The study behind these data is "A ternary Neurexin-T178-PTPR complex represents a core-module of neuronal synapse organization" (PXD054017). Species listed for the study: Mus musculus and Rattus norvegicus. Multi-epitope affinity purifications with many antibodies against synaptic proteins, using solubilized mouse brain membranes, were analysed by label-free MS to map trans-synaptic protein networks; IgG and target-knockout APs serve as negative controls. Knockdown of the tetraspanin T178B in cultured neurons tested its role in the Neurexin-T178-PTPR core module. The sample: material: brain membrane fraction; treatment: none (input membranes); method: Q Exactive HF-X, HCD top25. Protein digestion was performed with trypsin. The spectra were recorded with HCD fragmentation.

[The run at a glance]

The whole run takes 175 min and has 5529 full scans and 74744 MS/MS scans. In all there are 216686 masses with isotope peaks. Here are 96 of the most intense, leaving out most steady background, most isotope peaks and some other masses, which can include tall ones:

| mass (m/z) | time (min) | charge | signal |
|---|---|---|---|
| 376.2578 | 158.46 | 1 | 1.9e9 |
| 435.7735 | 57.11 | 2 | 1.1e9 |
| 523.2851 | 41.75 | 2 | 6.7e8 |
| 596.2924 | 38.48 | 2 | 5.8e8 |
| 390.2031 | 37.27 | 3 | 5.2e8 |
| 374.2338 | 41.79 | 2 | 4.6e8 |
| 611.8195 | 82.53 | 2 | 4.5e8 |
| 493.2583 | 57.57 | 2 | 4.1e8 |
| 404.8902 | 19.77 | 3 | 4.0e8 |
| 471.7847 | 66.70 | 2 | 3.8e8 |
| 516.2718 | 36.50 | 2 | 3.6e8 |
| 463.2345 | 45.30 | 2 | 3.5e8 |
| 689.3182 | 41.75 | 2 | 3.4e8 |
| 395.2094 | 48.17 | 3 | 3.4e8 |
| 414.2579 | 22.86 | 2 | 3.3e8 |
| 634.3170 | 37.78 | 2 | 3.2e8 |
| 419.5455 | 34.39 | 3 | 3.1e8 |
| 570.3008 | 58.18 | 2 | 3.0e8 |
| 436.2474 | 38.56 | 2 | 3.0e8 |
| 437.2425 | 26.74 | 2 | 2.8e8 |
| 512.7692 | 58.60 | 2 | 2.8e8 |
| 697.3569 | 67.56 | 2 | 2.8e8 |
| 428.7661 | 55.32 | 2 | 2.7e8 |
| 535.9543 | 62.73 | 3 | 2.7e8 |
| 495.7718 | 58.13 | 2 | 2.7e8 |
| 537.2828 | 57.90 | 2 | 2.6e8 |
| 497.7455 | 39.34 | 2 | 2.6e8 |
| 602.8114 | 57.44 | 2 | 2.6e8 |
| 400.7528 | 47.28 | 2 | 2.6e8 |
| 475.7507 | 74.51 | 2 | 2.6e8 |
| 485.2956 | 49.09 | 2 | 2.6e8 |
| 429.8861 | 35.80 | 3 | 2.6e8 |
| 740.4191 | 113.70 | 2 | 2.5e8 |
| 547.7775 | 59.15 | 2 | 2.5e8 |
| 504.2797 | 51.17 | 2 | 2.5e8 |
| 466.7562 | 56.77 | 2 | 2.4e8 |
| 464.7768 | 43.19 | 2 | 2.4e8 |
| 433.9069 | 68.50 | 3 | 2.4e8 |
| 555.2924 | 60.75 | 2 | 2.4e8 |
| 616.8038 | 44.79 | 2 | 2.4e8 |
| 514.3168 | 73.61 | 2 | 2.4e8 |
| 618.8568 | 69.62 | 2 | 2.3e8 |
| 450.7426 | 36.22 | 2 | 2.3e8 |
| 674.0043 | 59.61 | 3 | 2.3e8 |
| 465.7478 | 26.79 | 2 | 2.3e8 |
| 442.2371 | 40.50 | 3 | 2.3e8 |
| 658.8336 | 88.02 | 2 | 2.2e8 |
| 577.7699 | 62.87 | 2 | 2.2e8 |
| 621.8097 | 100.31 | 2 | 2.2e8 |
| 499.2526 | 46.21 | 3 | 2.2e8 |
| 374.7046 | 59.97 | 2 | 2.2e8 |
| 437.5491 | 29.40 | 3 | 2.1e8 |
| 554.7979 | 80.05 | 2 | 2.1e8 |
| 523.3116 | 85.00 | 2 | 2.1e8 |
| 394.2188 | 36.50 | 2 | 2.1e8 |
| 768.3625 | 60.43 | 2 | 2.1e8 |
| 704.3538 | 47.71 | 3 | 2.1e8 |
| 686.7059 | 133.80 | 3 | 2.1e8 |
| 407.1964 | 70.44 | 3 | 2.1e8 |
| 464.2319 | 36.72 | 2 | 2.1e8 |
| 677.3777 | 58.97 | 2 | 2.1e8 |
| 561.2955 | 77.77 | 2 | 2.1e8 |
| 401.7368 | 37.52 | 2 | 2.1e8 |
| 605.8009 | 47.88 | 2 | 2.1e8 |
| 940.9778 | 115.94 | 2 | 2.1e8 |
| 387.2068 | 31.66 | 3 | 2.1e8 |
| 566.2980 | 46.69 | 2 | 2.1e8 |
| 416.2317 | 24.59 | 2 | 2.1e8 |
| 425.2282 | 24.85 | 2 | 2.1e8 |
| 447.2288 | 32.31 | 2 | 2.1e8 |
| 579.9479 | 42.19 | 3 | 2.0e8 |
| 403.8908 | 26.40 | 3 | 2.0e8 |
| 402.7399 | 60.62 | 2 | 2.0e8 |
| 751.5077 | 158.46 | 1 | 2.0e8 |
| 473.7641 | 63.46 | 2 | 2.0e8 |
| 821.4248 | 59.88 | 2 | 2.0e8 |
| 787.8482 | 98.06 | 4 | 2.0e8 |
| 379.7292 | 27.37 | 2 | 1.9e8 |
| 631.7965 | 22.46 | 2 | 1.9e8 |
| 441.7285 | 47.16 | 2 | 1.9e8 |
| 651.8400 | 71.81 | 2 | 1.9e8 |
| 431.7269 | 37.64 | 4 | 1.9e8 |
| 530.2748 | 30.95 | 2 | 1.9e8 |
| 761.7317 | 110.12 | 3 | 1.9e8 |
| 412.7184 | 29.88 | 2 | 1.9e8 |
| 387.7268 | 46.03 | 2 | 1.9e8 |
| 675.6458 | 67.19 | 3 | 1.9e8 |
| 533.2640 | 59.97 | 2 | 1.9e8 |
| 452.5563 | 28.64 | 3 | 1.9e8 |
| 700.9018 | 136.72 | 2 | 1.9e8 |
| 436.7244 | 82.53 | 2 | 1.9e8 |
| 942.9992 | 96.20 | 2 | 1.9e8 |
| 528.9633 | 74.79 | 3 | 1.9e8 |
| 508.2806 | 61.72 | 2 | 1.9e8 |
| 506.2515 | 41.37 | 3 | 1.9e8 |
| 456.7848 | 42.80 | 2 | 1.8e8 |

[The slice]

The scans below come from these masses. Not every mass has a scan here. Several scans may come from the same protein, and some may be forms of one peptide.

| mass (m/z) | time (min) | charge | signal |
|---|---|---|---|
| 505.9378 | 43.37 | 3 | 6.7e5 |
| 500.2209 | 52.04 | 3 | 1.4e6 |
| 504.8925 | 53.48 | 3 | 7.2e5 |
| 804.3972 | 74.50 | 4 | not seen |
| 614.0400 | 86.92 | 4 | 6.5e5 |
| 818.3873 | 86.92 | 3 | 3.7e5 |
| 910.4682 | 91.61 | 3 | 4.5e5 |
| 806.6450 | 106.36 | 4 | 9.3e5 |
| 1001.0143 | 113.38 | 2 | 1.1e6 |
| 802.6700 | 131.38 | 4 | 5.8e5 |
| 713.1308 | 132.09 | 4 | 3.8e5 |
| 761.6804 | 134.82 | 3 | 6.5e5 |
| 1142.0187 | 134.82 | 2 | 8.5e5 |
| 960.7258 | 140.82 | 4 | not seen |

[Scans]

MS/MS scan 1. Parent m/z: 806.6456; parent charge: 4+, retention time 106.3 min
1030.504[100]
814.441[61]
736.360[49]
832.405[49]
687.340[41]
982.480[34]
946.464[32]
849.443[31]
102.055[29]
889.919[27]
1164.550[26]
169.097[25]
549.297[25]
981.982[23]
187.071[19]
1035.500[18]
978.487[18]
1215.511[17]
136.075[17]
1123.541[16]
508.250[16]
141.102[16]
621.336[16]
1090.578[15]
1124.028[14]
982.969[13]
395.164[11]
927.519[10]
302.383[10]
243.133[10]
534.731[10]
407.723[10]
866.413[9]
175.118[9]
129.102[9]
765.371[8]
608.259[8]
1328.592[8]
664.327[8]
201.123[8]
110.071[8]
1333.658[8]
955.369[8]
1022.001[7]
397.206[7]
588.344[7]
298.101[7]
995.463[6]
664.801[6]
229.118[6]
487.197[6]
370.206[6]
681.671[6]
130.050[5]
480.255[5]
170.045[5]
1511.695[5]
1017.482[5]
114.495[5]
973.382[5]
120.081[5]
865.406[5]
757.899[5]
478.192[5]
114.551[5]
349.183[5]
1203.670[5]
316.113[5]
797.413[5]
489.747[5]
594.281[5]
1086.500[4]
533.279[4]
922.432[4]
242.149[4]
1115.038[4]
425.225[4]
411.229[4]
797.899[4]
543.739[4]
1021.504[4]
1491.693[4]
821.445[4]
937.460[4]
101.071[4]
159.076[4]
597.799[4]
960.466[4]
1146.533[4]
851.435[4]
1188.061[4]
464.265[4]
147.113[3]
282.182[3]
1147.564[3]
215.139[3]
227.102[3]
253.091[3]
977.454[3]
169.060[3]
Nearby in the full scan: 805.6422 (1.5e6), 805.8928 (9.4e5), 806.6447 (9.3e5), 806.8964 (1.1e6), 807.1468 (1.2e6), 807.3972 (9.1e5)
Best match: AAHDLLDIEGEPALDC[Carbamidomethyl]R[Methyl]PIQETTDSISSR
Probability correct: 0.85
Competing matches: nothing close
Ion assignments:
175.118: y1 +R
349.183: y3 +SS
549.297: y5 +SI
664.327: y6 +D
765.371: y7 +T
866.413: y8 +T
995.463: y9 +E
1333.658: y12 +PIQ
832.405: y14^2+ +C[Carbamidomethyl]R[Methyl]
889.919: y15^2+ +D
946.464: y16^2+ +L
981.982: y17^2+ +A
1030.504: y18^2+ +P
687.340: y18^3+
1188.061: y21^2+ +EGE
395.164: b4
508.250: b5 +L
621.336: b6 +L
736.360: b7 +D
849.443: b8 +I
425.225: b8^2+
978.487: b9 +E
489.747: b9^2+
1035.500: b10 +G
1164.550: b11 +E
1115.038: b20^2+
977.454: y9-H2O
1021.504: y18-H2O^2+
1022.001: y18-NH3^2+
1086.500: y19-NH3^2+
960.466: b9-H2O
1146.533: b11-H2O
480.255: a5
821.445: a8
141.102: int PA-CO
159.076: int EG-CO
169.060: int EG-H2O
169.097: int PA
187.071: int EG
201.123: int SI
215.139: int IE-CO
227.102: int EP
229.118: int DL
242.149: int IQ
243.133: int IE
253.091: int HD
282.182: int PAL
298.101: int EGE-H2O
316.113: int EGE
397.206: int PALD
411.229: int EPAL
101.071: immonium Q
102.055: immonium E
110.071: immonium H
982.480: y17^2+ isotope
982.969: y17^2+ 2nd isotope

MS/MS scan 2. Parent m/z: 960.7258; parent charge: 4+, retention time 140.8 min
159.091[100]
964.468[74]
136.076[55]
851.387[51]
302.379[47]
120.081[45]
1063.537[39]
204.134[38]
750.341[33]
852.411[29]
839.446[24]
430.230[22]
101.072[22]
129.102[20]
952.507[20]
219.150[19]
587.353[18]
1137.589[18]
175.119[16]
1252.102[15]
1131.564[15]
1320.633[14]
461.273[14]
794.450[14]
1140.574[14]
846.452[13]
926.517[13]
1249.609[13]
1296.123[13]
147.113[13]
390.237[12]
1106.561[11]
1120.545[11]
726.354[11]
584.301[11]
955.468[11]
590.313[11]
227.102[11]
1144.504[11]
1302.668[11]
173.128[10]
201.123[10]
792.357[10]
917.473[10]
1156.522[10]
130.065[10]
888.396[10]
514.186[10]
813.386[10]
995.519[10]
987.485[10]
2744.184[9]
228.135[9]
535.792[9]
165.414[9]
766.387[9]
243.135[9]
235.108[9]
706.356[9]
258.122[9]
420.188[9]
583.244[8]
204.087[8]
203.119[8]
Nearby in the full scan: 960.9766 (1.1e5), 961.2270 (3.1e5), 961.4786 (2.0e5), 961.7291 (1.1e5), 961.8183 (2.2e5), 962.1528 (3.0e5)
Best match: LGSHLSMLLGQYQQFQSSADSLQAWVLTC[Carbamidomethyl]EASVGK
Probability correct: 0.90
Competing matches: nothing close
Ion assignments:
147.113: y1 +K
204.134: y2 +G
390.237: y4 +SV
461.273: y5 +A
590.313: y6 +E
750.341: y7 +C[Carbamidomethyl]
851.387: y8 +T
964.468: y9 +L
1063.537: y10 +V
1249.609: y11 +W
1320.633: y12 +A
726.354: b7
839.446: b8 +L
952.507: b9 +L
1137.589: b11 +GQ
852.411: b15^2+
1296.123: b24^2+
129.102: y1-H2O
1302.668: y12-H2O
1120.545: b11-NH3
706.356: b13-NH3^2+
1131.564: b21-NH3^2+
1252.102: b23-NH3^2+
173.128: int LS-CO
201.123: int LS
258.122: int AW
420.188: int QYQ
101.072: immonium Q
120.081: immonium F
136.076: immonium Y
159.091: immonium W

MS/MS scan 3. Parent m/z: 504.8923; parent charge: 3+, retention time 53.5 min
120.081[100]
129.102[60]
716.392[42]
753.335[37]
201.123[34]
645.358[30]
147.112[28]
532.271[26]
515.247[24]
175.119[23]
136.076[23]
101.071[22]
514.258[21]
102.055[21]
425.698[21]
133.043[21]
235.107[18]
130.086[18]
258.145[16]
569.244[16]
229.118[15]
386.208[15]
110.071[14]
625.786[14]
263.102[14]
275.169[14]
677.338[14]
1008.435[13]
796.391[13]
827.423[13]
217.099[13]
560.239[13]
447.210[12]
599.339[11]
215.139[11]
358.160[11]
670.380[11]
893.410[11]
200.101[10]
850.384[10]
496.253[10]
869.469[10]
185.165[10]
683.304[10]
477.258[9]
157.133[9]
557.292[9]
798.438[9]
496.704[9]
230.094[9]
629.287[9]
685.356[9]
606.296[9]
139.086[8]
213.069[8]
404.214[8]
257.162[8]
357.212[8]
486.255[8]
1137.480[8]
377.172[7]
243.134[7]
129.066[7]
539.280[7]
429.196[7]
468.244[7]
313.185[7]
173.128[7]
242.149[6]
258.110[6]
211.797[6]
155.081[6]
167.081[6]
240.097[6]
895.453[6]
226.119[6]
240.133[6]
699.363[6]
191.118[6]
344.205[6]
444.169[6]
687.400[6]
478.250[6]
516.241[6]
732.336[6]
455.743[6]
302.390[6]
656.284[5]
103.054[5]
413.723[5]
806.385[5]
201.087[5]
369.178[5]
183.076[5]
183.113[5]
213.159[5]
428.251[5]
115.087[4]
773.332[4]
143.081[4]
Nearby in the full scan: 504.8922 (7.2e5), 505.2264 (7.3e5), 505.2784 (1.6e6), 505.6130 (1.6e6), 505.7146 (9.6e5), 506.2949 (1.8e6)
Best match: FDIEDSEAEC[Propionamide]RK
Probability correct: 0.75
Competing matches: nothing close
Ion assignments:
147.112: y1 +K
477.258: y3 +C[Propionamide]R
606.296: y4 +E
677.338: y5 +A
806.385: y6 +E
893.410: y7 +S
447.210: y7^2+
1008.435: y8 +D
1137.480: y9 +E
569.244: y9^2+
625.786: y10^2+ +I
683.304: y11^2+ +D
263.102: b2 +FD
129.102: y1-H2O
130.086: y1-NH3
560.239: y9-H2O^2+
235.107: a2
358.160: int DIE
102.055: immonium E
120.081: immonium F

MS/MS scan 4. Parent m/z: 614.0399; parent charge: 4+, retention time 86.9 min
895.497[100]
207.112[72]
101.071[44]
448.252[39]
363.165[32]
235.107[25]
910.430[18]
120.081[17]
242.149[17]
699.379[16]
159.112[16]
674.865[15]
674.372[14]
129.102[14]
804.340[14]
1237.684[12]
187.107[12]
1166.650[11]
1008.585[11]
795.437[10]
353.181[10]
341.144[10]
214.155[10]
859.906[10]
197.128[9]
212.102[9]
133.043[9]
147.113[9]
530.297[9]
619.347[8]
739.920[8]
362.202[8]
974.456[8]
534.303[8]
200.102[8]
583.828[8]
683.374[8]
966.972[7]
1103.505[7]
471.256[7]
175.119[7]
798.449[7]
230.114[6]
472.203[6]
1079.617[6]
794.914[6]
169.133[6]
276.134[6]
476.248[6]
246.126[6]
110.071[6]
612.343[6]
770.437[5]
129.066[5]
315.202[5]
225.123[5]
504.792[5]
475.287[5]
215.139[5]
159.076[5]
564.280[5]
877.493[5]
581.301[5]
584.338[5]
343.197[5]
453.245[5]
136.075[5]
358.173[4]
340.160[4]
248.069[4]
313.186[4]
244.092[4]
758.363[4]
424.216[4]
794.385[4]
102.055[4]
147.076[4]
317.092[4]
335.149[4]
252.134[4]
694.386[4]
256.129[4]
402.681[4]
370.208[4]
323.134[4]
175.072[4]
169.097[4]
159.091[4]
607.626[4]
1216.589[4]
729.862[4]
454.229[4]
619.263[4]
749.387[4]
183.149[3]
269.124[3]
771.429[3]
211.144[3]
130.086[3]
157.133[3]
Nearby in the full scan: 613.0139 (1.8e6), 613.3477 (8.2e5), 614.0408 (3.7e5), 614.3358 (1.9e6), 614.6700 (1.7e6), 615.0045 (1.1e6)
Best match: VSSSC[Carbamidomethyl]LTMENKLEGIGQFHC[Carbamidomethyl]R
Probability correct: 0.99
Competing matches: nothing close
Ion assignments:
175.119: y1 +R
335.149: y2 +C[Carbamidomethyl]
472.203: y3 +H
619.263: y4 +F
804.340: y6 +GQ
402.681: y6^2+
974.456: y8 +GI
1103.505: y9 +E
1216.589: y10 +L
729.862: y12^2+ +NK
794.385: y13^2+ +E
859.906: y14^2+ +M
910.430: y15^2+ +T
966.972: y16^2+ +L
187.107: b2 +VS
169.097: b2-H2O
256.129: b3-H2O
159.112: a2
101.071: immonium Q
102.055: immonium E
110.071: immonium H
120.081: immonium F
133.043: immonium C(cam)
Likely interfering peptide: SFQIQASALPVSHISQK/3 at m/z 614.34, with y1 147.113, b2 235.107, y3 362.202, b3 363.165, y4 475.287, b4 476.248, y5 612.343, y6 699.379, y7 798.449, y8 895.497, y9 1008.585, y10 1079.617, y11 1166.650, y12 1237.684

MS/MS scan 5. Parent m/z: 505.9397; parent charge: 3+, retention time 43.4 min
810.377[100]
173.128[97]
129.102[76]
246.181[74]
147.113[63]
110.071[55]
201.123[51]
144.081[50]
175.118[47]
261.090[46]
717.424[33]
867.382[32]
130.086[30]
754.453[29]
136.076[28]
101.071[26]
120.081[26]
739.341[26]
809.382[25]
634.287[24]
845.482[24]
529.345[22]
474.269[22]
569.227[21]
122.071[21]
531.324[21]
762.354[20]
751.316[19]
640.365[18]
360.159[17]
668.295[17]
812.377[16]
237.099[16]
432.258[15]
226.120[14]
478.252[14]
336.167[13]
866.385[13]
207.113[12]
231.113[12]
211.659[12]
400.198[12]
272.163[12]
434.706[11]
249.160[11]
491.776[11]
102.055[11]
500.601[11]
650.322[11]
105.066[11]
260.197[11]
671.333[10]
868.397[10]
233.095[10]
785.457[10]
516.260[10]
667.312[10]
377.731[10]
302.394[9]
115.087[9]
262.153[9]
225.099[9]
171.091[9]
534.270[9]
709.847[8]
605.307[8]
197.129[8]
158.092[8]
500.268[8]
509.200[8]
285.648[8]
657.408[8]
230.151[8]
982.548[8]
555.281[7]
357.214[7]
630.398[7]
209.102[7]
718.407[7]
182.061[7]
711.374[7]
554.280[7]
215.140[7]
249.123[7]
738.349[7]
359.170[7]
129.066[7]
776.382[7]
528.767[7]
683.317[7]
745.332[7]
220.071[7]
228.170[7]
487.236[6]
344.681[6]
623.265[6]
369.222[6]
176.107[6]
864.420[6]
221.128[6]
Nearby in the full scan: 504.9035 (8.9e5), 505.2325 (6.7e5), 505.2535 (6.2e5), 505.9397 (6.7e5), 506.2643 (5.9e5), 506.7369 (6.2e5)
Best match: LSGQSAISTQPEAVK
Probability correct: 0.80
Competing matches: nothing close
Ion assignments:
147.113: y1 +K
246.181: y2 +V
272.163: y5^2+ +PEA
201.123: b2 +LS
129.102: y1-H2O
130.086: y1-NH3
228.170: y2-H2O
478.252: y9-NH3^2+
173.128: a2
230.151: a3
500.268: precursor-NH3^3+
101.071: immonium Q
102.055: immonium E
500.601: precursor-NH3^3+ isotope
Likely interfering peptide: TKEAGM[Oxidation]QPQLQIR/3 at m/z 505.94, with y1 175.118, y4 529.345, b6 634.287, y5 657.408, y6 754.453, b7 762.354

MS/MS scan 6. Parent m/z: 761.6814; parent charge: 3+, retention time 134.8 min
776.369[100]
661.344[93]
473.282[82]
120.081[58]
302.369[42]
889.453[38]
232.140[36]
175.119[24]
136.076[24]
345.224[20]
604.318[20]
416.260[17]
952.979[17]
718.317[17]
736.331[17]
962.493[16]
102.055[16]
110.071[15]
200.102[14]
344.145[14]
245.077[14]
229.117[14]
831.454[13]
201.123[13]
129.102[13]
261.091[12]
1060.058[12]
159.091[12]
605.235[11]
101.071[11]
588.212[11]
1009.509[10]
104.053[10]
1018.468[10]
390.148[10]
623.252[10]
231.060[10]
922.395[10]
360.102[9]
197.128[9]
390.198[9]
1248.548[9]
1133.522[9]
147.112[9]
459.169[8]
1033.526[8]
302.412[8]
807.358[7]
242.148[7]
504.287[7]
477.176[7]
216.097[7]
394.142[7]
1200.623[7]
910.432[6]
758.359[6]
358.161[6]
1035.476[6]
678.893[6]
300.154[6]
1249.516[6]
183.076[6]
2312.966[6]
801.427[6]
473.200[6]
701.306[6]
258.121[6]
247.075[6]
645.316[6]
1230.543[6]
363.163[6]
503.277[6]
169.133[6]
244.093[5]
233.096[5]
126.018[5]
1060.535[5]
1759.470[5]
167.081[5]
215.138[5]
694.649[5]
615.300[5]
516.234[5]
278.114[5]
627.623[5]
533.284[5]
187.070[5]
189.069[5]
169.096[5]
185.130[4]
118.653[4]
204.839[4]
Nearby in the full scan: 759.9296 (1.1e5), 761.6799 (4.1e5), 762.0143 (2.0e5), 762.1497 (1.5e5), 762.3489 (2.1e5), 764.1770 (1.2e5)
Best match: EMFSQLADLDDELDGMGAIGR
Probability correct: 0.99
Competing matches: nothing close
Ion assignments:
175.119: y1 +R
232.140: y2 +G
345.224: y3 +I
416.260: y4 +A
473.282: y5 +G
604.318: y6 +M
661.344: y7 +G
776.369: y8 +D
889.453: y9 +L
1133.522: y11 +DE
1248.548: y12 +D
261.091: b2 +EM
623.252: b5 +FSQ
736.331: b6 +L
807.358: b7 +A
922.395: b8 +D
1035.476: b9 +L
758.359: y8-H2O
1230.543: y12-H2O
390.148: b3-H2O
477.176: b4-H2O
605.235: b5-H2O
718.317: b6-H2O
102.055: a1
233.096: a2
185.130: int LA
187.070: int AD
189.069: int GM
201.123: int DL-CO
216.097: int SQ
229.117: int DL
231.060: int DD
242.148: int QL
245.077: int DE
300.154: int LAD
344.145: int DLD
358.161: int DEL
360.102: int DDE
363.163: int FSQ
459.169: int DLDD
101.071: immonium Q
104.053: immonium M
120.081: immonium F

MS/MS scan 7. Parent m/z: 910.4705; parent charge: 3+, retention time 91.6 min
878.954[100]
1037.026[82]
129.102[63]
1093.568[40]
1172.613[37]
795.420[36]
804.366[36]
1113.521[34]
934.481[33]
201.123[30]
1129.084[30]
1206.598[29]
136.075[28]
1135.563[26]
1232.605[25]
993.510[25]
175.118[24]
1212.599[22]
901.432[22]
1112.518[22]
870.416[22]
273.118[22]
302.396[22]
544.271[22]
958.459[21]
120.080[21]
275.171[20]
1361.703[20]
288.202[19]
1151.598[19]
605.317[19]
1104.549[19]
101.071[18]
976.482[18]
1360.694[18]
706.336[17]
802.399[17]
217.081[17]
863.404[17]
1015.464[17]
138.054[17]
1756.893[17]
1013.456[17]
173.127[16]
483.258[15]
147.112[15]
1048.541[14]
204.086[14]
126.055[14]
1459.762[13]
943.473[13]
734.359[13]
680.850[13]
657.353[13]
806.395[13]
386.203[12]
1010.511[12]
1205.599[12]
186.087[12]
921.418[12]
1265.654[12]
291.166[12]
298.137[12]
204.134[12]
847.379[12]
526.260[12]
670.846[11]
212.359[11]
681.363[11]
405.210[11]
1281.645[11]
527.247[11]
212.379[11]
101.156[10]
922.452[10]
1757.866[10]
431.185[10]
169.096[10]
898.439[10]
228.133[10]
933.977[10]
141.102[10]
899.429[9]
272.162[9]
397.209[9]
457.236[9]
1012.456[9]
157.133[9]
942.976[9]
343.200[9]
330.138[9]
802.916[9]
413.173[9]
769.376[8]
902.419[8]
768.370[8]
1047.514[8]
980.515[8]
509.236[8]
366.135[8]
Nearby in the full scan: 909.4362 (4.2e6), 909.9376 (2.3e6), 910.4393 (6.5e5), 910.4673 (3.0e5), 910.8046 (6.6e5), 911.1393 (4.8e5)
Best match: LSGQSAISTQPEAVKQQLEETSEIR
Probability correct: 0.99
Competing matches: nothing close
Ion assignments:
175.118: y1 +R
288.202: y2 +I
605.317: y5 +TSE
734.359: y6 +E
863.404: y7 +E
976.482: y8 +L
1104.549: y9 +Q
1232.605: y10 +Q
1360.694: y11 +K
680.850: y11^2+
1459.762: y12 +V
1756.893: y15 +PEA
878.954: y15^2+
942.976: y16^2+ +Q
993.510: y17^2+ +T
1037.026: y18^2+ +S
1093.568: y19^2+ +I
1129.084: y20^2+ +A
1172.613: y21^2+ +S
201.123: b2 +LS
386.203: b4 +GQ
544.271: b6 +SA
657.353: b7 +I
933.977: b18^2+
958.459: y8-H2O
934.481: y16-NH3^2+
526.260: b6-H2O
527.247: b6-NH3
1212.599: b23-H2O^2+
173.127: a2
186.087: int GQ
272.162: int SAI
273.118: int SGQ
298.137: int PEA
397.209: int PEAV
101.071: immonium Q
681.363: y11^2+ isotope
943.473: y16^2+ isotope
1361.703: y11 isotope
Likely interfering peptide: TDFDKVVDEYSLNSGK/2 at m/z 908.94, with y1 147.112, y2 204.134, b2 217.081, y3 291.166, y4 405.210, b6 706.336, y9 1012.456

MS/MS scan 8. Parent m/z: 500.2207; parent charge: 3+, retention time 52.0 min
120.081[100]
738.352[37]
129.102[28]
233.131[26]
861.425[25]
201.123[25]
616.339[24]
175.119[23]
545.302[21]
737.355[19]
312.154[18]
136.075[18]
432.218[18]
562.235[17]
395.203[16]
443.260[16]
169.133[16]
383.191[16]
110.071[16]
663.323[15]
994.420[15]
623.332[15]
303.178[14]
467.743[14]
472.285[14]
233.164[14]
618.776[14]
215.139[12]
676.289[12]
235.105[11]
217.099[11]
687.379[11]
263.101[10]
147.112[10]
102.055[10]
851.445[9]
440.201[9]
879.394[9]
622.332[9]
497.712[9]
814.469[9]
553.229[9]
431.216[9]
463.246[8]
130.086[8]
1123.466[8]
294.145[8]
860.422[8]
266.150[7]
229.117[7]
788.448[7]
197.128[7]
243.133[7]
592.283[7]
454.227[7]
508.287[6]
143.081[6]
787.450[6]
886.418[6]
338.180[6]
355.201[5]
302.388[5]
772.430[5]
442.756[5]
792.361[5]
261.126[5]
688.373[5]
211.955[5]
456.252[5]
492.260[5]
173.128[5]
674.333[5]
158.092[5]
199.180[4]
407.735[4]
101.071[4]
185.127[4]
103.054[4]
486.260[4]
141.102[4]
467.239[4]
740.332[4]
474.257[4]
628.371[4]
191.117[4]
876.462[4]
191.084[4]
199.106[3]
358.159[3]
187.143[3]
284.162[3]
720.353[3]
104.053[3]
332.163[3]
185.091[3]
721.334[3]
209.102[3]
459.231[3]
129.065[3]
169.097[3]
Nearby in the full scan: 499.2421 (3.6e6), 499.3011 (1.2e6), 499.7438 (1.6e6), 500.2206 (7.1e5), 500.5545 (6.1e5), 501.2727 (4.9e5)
Best match: FDIEDSEAEC[Carbamidomethyl]RK
Probability correct: 0.99
Competing matches: nothing close
Ion assignments:
147.112: y1 +K
463.246: y3 +C[Carbamidomethyl]R
592.283: y4 +E
663.323: y5 +A
332.163: y5^2+
792.361: y6 +E
879.394: y7 +S
440.201: y7^2+
994.420: y8 +D
497.712: y8^2+
1123.466: y9 +E
562.235: y9^2+
618.776: y10^2+ +I
676.289: y11^2+ +D
263.101: b2 +FD
129.102: y1-H2O
130.086: y1-NH3
553.229: y9-H2O^2+
235.105: a2
358.159: int DIE
102.055: immonium E
120.081: immonium F

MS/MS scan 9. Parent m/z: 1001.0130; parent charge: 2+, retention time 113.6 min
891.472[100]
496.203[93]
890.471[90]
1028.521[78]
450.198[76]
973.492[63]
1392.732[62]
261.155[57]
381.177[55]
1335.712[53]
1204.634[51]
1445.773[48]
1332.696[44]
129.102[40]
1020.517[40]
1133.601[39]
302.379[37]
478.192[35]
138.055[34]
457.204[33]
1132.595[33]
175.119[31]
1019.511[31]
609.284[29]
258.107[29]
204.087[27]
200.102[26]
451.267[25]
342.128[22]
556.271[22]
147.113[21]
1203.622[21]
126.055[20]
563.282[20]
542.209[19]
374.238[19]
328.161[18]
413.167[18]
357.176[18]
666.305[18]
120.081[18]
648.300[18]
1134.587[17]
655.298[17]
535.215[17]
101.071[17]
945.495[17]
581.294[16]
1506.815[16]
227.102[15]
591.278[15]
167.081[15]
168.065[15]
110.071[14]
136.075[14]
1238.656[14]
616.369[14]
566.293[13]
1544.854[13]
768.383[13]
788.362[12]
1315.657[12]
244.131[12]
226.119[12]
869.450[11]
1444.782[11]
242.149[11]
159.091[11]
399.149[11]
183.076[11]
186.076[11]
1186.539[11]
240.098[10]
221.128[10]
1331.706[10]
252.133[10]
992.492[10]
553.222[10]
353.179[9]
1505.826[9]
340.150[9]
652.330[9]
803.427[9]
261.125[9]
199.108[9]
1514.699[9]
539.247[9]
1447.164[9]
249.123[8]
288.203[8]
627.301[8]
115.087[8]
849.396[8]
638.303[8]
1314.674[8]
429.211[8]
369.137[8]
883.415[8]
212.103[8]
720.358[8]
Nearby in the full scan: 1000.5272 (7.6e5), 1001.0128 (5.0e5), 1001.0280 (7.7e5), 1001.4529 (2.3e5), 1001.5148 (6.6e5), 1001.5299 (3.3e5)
Best match: AQQEVLQALEPQ[Deamidated]VDYLR
Probability correct: 0.50
Competing matches: AQQEVLQ[Deamidated]ALEPQVDYLR (0.35)
The site of the modification is ambiguous.
Ion assignments (first sequence):
175.119: y1 +R
288.203: y2 +L
451.267: y3 +Y
566.293: y4 +D
891.472: y7 +PQ[Deamidated]V
1020.517: y8 +E
1133.601: y9 +L
1204.634: y10 +A
1332.696: y11 +Q
1445.773: y12 +L
1544.854: y13 +V
200.102: b2 +AQ
328.161: b3 +Q
457.204: b4 +E
556.271: b5 +V
1314.674: y11-H2O
1315.657: y11-NH3
183.076: b2-NH3
539.247: b5-NH3
652.330: b6-NH3
429.211: a4
992.492: precursor-NH3^2+
357.176: int QEV
101.071: immonium Q
136.075: immonium Y
1134.587: y9 isotope

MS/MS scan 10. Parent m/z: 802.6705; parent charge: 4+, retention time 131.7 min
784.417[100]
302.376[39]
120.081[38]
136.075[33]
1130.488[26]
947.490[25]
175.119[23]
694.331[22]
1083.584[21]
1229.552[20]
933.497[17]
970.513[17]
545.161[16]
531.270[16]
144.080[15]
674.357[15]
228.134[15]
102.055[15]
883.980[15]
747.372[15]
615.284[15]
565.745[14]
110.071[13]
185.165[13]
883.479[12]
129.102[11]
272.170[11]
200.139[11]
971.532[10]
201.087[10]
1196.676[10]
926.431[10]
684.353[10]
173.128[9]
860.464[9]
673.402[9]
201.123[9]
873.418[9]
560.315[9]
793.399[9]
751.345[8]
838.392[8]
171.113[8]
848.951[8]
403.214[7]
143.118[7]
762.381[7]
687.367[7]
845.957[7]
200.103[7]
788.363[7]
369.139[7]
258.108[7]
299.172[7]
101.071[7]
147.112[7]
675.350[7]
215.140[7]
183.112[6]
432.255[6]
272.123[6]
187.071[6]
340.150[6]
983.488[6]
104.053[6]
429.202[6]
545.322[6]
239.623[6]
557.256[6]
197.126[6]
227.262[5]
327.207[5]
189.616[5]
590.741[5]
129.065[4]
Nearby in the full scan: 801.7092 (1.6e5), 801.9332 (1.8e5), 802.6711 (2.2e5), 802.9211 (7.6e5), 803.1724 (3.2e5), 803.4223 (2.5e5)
Best match: NLNQHSGSYEVIVAEGEALLLSVPPGEEKK
Probability correct: 0.99
Competing matches: nothing close
Ion assignments:
147.112: y1 +K
687.367: y6
784.417: y7 +P
883.479: y8 +V
970.513: y9 +S
1083.584: y10 +L
1196.676: y11 +L
883.980: y17^2+
933.497: y18^2+ +V
228.134: b2 +NL
694.331: b6
751.345: b7 +G
838.392: b8 +S
1130.488: b10 +YE
565.745: b10^2+
1229.552: b11 +V
615.284: b11^2+
129.102: y1-H2O
200.139: a2
143.118: int VA-CO
171.113: int VA
173.128: int LS-CO
183.112: int LS-H2O
187.071: int EG
197.126: int VP
201.087: int AE
201.123: int LS
258.108: int AEG
101.071: immonium Q
102.055: immonium E
110.071: immonium H
136.075: immonium Y
971.532: y9 isotope

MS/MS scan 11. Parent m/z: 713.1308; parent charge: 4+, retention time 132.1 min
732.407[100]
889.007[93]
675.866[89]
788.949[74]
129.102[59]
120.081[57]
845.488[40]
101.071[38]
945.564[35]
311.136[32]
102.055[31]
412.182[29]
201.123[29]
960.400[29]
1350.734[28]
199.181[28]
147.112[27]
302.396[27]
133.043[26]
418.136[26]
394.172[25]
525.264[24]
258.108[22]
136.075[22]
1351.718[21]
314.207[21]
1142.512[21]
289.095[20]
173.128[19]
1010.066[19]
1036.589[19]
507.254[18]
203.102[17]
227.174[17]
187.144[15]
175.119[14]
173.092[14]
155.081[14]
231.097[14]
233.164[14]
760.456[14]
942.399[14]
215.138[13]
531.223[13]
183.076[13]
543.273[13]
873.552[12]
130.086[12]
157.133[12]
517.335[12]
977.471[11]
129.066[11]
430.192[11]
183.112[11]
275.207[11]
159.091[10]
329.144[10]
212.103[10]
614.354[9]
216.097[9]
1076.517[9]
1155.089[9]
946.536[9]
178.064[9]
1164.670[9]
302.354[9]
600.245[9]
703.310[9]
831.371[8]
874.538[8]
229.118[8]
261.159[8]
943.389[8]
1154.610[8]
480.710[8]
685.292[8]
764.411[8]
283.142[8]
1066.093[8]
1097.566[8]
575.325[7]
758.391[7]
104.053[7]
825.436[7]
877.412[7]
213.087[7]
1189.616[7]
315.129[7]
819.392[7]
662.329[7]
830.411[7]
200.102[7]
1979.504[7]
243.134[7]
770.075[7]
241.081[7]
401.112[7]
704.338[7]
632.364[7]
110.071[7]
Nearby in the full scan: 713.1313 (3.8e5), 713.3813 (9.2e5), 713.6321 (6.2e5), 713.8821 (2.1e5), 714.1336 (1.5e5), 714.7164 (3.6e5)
Best match: EAQTLC[Carbamidomethyl]QELSLLIGEQYLKDELKK
Probability correct: 0.99
Competing matches: nothing close
Ion assignments:
147.112: y1 +K
275.207: y2 +K
517.335: y4 +EL
632.364: y5 +D
760.456: y6 +K
873.552: y7 +L
1036.589: y8 +Y
1164.670: y9 +Q
1350.734: y11 +GE
675.866: y11^2+
732.407: y12^2+ +I
788.949: y13^2+ +L
845.488: y14^2+ +L
889.007: y15^2+ +S
945.564: y16^2+ +L
1010.066: y17^2+ +E
329.144: b3 +EAQ
430.192: b4 +T
543.273: b5 +L
703.310: b6 +C[Carbamidomethyl]
831.371: b7 +Q
960.400: b8 +E
129.102: y1-H2O
130.086: y1-NH3
614.354: y5-H2O
1351.718: y23-H2O^2+
183.076: b2-H2O
311.136: b3-H2O
412.182: b4-H2O
525.264: b5-H2O
685.292: b6-H2O
942.399: b8-H2O
943.389: b8-NH3
1142.512: b10-H2O
102.055: a1
173.092: a2
173.128: int LS-CO
183.112: int LS-H2O
187.144: int TL-CO
199.181: int LL-CO
200.102: int AQ
201.123: int LS
215.138: int TL
227.174: int LL
243.134: int EL
258.108: int QE
289.095: int C[Carbamidomethyl]Q
314.207: int LSL
315.129: int GEQ
418.136: int C[Carbamidomethyl]QE
531.223: int LC[Carbamidomethyl]QE
101.071: immonium Q
133.043: immonium C(cam)
136.075: immonium Y

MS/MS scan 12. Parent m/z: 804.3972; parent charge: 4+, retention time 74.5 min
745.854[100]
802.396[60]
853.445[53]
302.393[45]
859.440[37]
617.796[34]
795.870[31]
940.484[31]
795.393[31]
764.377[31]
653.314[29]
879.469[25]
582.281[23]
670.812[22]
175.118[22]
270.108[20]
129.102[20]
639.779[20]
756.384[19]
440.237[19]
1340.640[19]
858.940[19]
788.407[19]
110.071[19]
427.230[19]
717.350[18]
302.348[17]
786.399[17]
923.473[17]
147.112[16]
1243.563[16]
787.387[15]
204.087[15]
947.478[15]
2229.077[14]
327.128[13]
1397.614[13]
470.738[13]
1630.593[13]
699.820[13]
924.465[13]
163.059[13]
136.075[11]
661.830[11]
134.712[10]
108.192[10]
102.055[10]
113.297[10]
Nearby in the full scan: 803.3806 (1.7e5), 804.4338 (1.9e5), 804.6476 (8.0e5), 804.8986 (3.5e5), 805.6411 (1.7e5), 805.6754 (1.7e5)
Best match: RQQHEQLNEAAQGILTGPGDMSPSASQVHK
Probability correct: 0.90
Competing matches: nothing close
Ion assignments:
147.112: y1 +K
756.384: y7
853.445: y8 +P
427.230: y8^2+
940.484: y9 +S
470.738: y9^2+
1243.563: y12 +GDM
1340.640: y13 +P
670.812: y13^2+
1397.614: y14 +G
582.281: b9^2+
617.796: b10^2+ +A
653.314: b11^2+ +A
717.350: b12^2+ +Q
745.854: b13^2+ +G
802.396: b14^2+ +I
858.940: b15^2+ +L
129.102: y1-H2O
270.108: int PGD
327.128: int GPGD
102.055: immonium E
110.071: immonium H
859.440: b15^2+ isotope

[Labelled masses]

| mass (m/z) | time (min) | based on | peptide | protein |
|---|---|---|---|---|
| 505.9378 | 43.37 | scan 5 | LSGQSAISTQPEAVK (uncertain) | Macf1, if the peptide is right |
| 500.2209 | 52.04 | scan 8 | FDIEDSEAEC[Carbamidomethyl]RK | Macf1 |
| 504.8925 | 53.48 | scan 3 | FDIEDSEAEC[Propionamide]RK (uncertain) | Macf1, if the peptide is right |
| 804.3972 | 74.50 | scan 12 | RQQHEQLNEAAQGILTGPGDMSPSASQVHK | Macf1 |
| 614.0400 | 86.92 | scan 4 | VSSSC[Carbamidomethyl]LTMENKLEGIGQFHC[Carbamidomethyl]R | Macf1 |
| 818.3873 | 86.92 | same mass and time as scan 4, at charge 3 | VSSSC[Carbamidomethyl]LTMENKLEGIGQFHC[Carbamidomethyl]R | Macf1 |
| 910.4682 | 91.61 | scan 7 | LSGQSAISTQPEAVKQQLEETSEIR | Macf1 |
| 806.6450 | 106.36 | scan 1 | AAHDLLDIEGEPALDC[Carbamidomethyl]R[Methyl]PIQETTDSISSR | Macf1 |
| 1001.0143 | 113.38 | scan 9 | AQQEVLQALEPQ[Deamidated]VDYLR (only a guess) | Macf1, if the peptide is right |
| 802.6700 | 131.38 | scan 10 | NLNQHSGSYEVIVAEGEALLLSVPPGEEKK | Macf1 |
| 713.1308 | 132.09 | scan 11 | EAQTLC[Carbamidomethyl]QELSLLIGEQYLKDELKK | Macf1 |
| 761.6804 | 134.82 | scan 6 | EMFSQLADLDDELDGMGAIGR | Macf1 |
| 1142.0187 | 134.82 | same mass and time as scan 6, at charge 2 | EMFSQLADLDDELDGMGAIGR | Macf1 |
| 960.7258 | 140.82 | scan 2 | LGSHLSMLLGQYQQFQSSADSLQAWVLTC[Carbamidomethyl]EASVGK | Macf1 |

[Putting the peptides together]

- Scans 1, 2, 4, 6, 7, 8, 10, 11 and 12: 9 peptides of Microtubule-actin cross-linking factor 1, isoforms 1/2/3/4 (Macf1, Q9QXZ0). These scans cover residues 3952-3986, 4026-4054, 4590-4619, 4670-4694, 4706-4729, 4806-4835, 5071-5091, 5094-5114 and 5138-5149 of its 7354 residues. Scans 3, 5 and 9 may belong here too.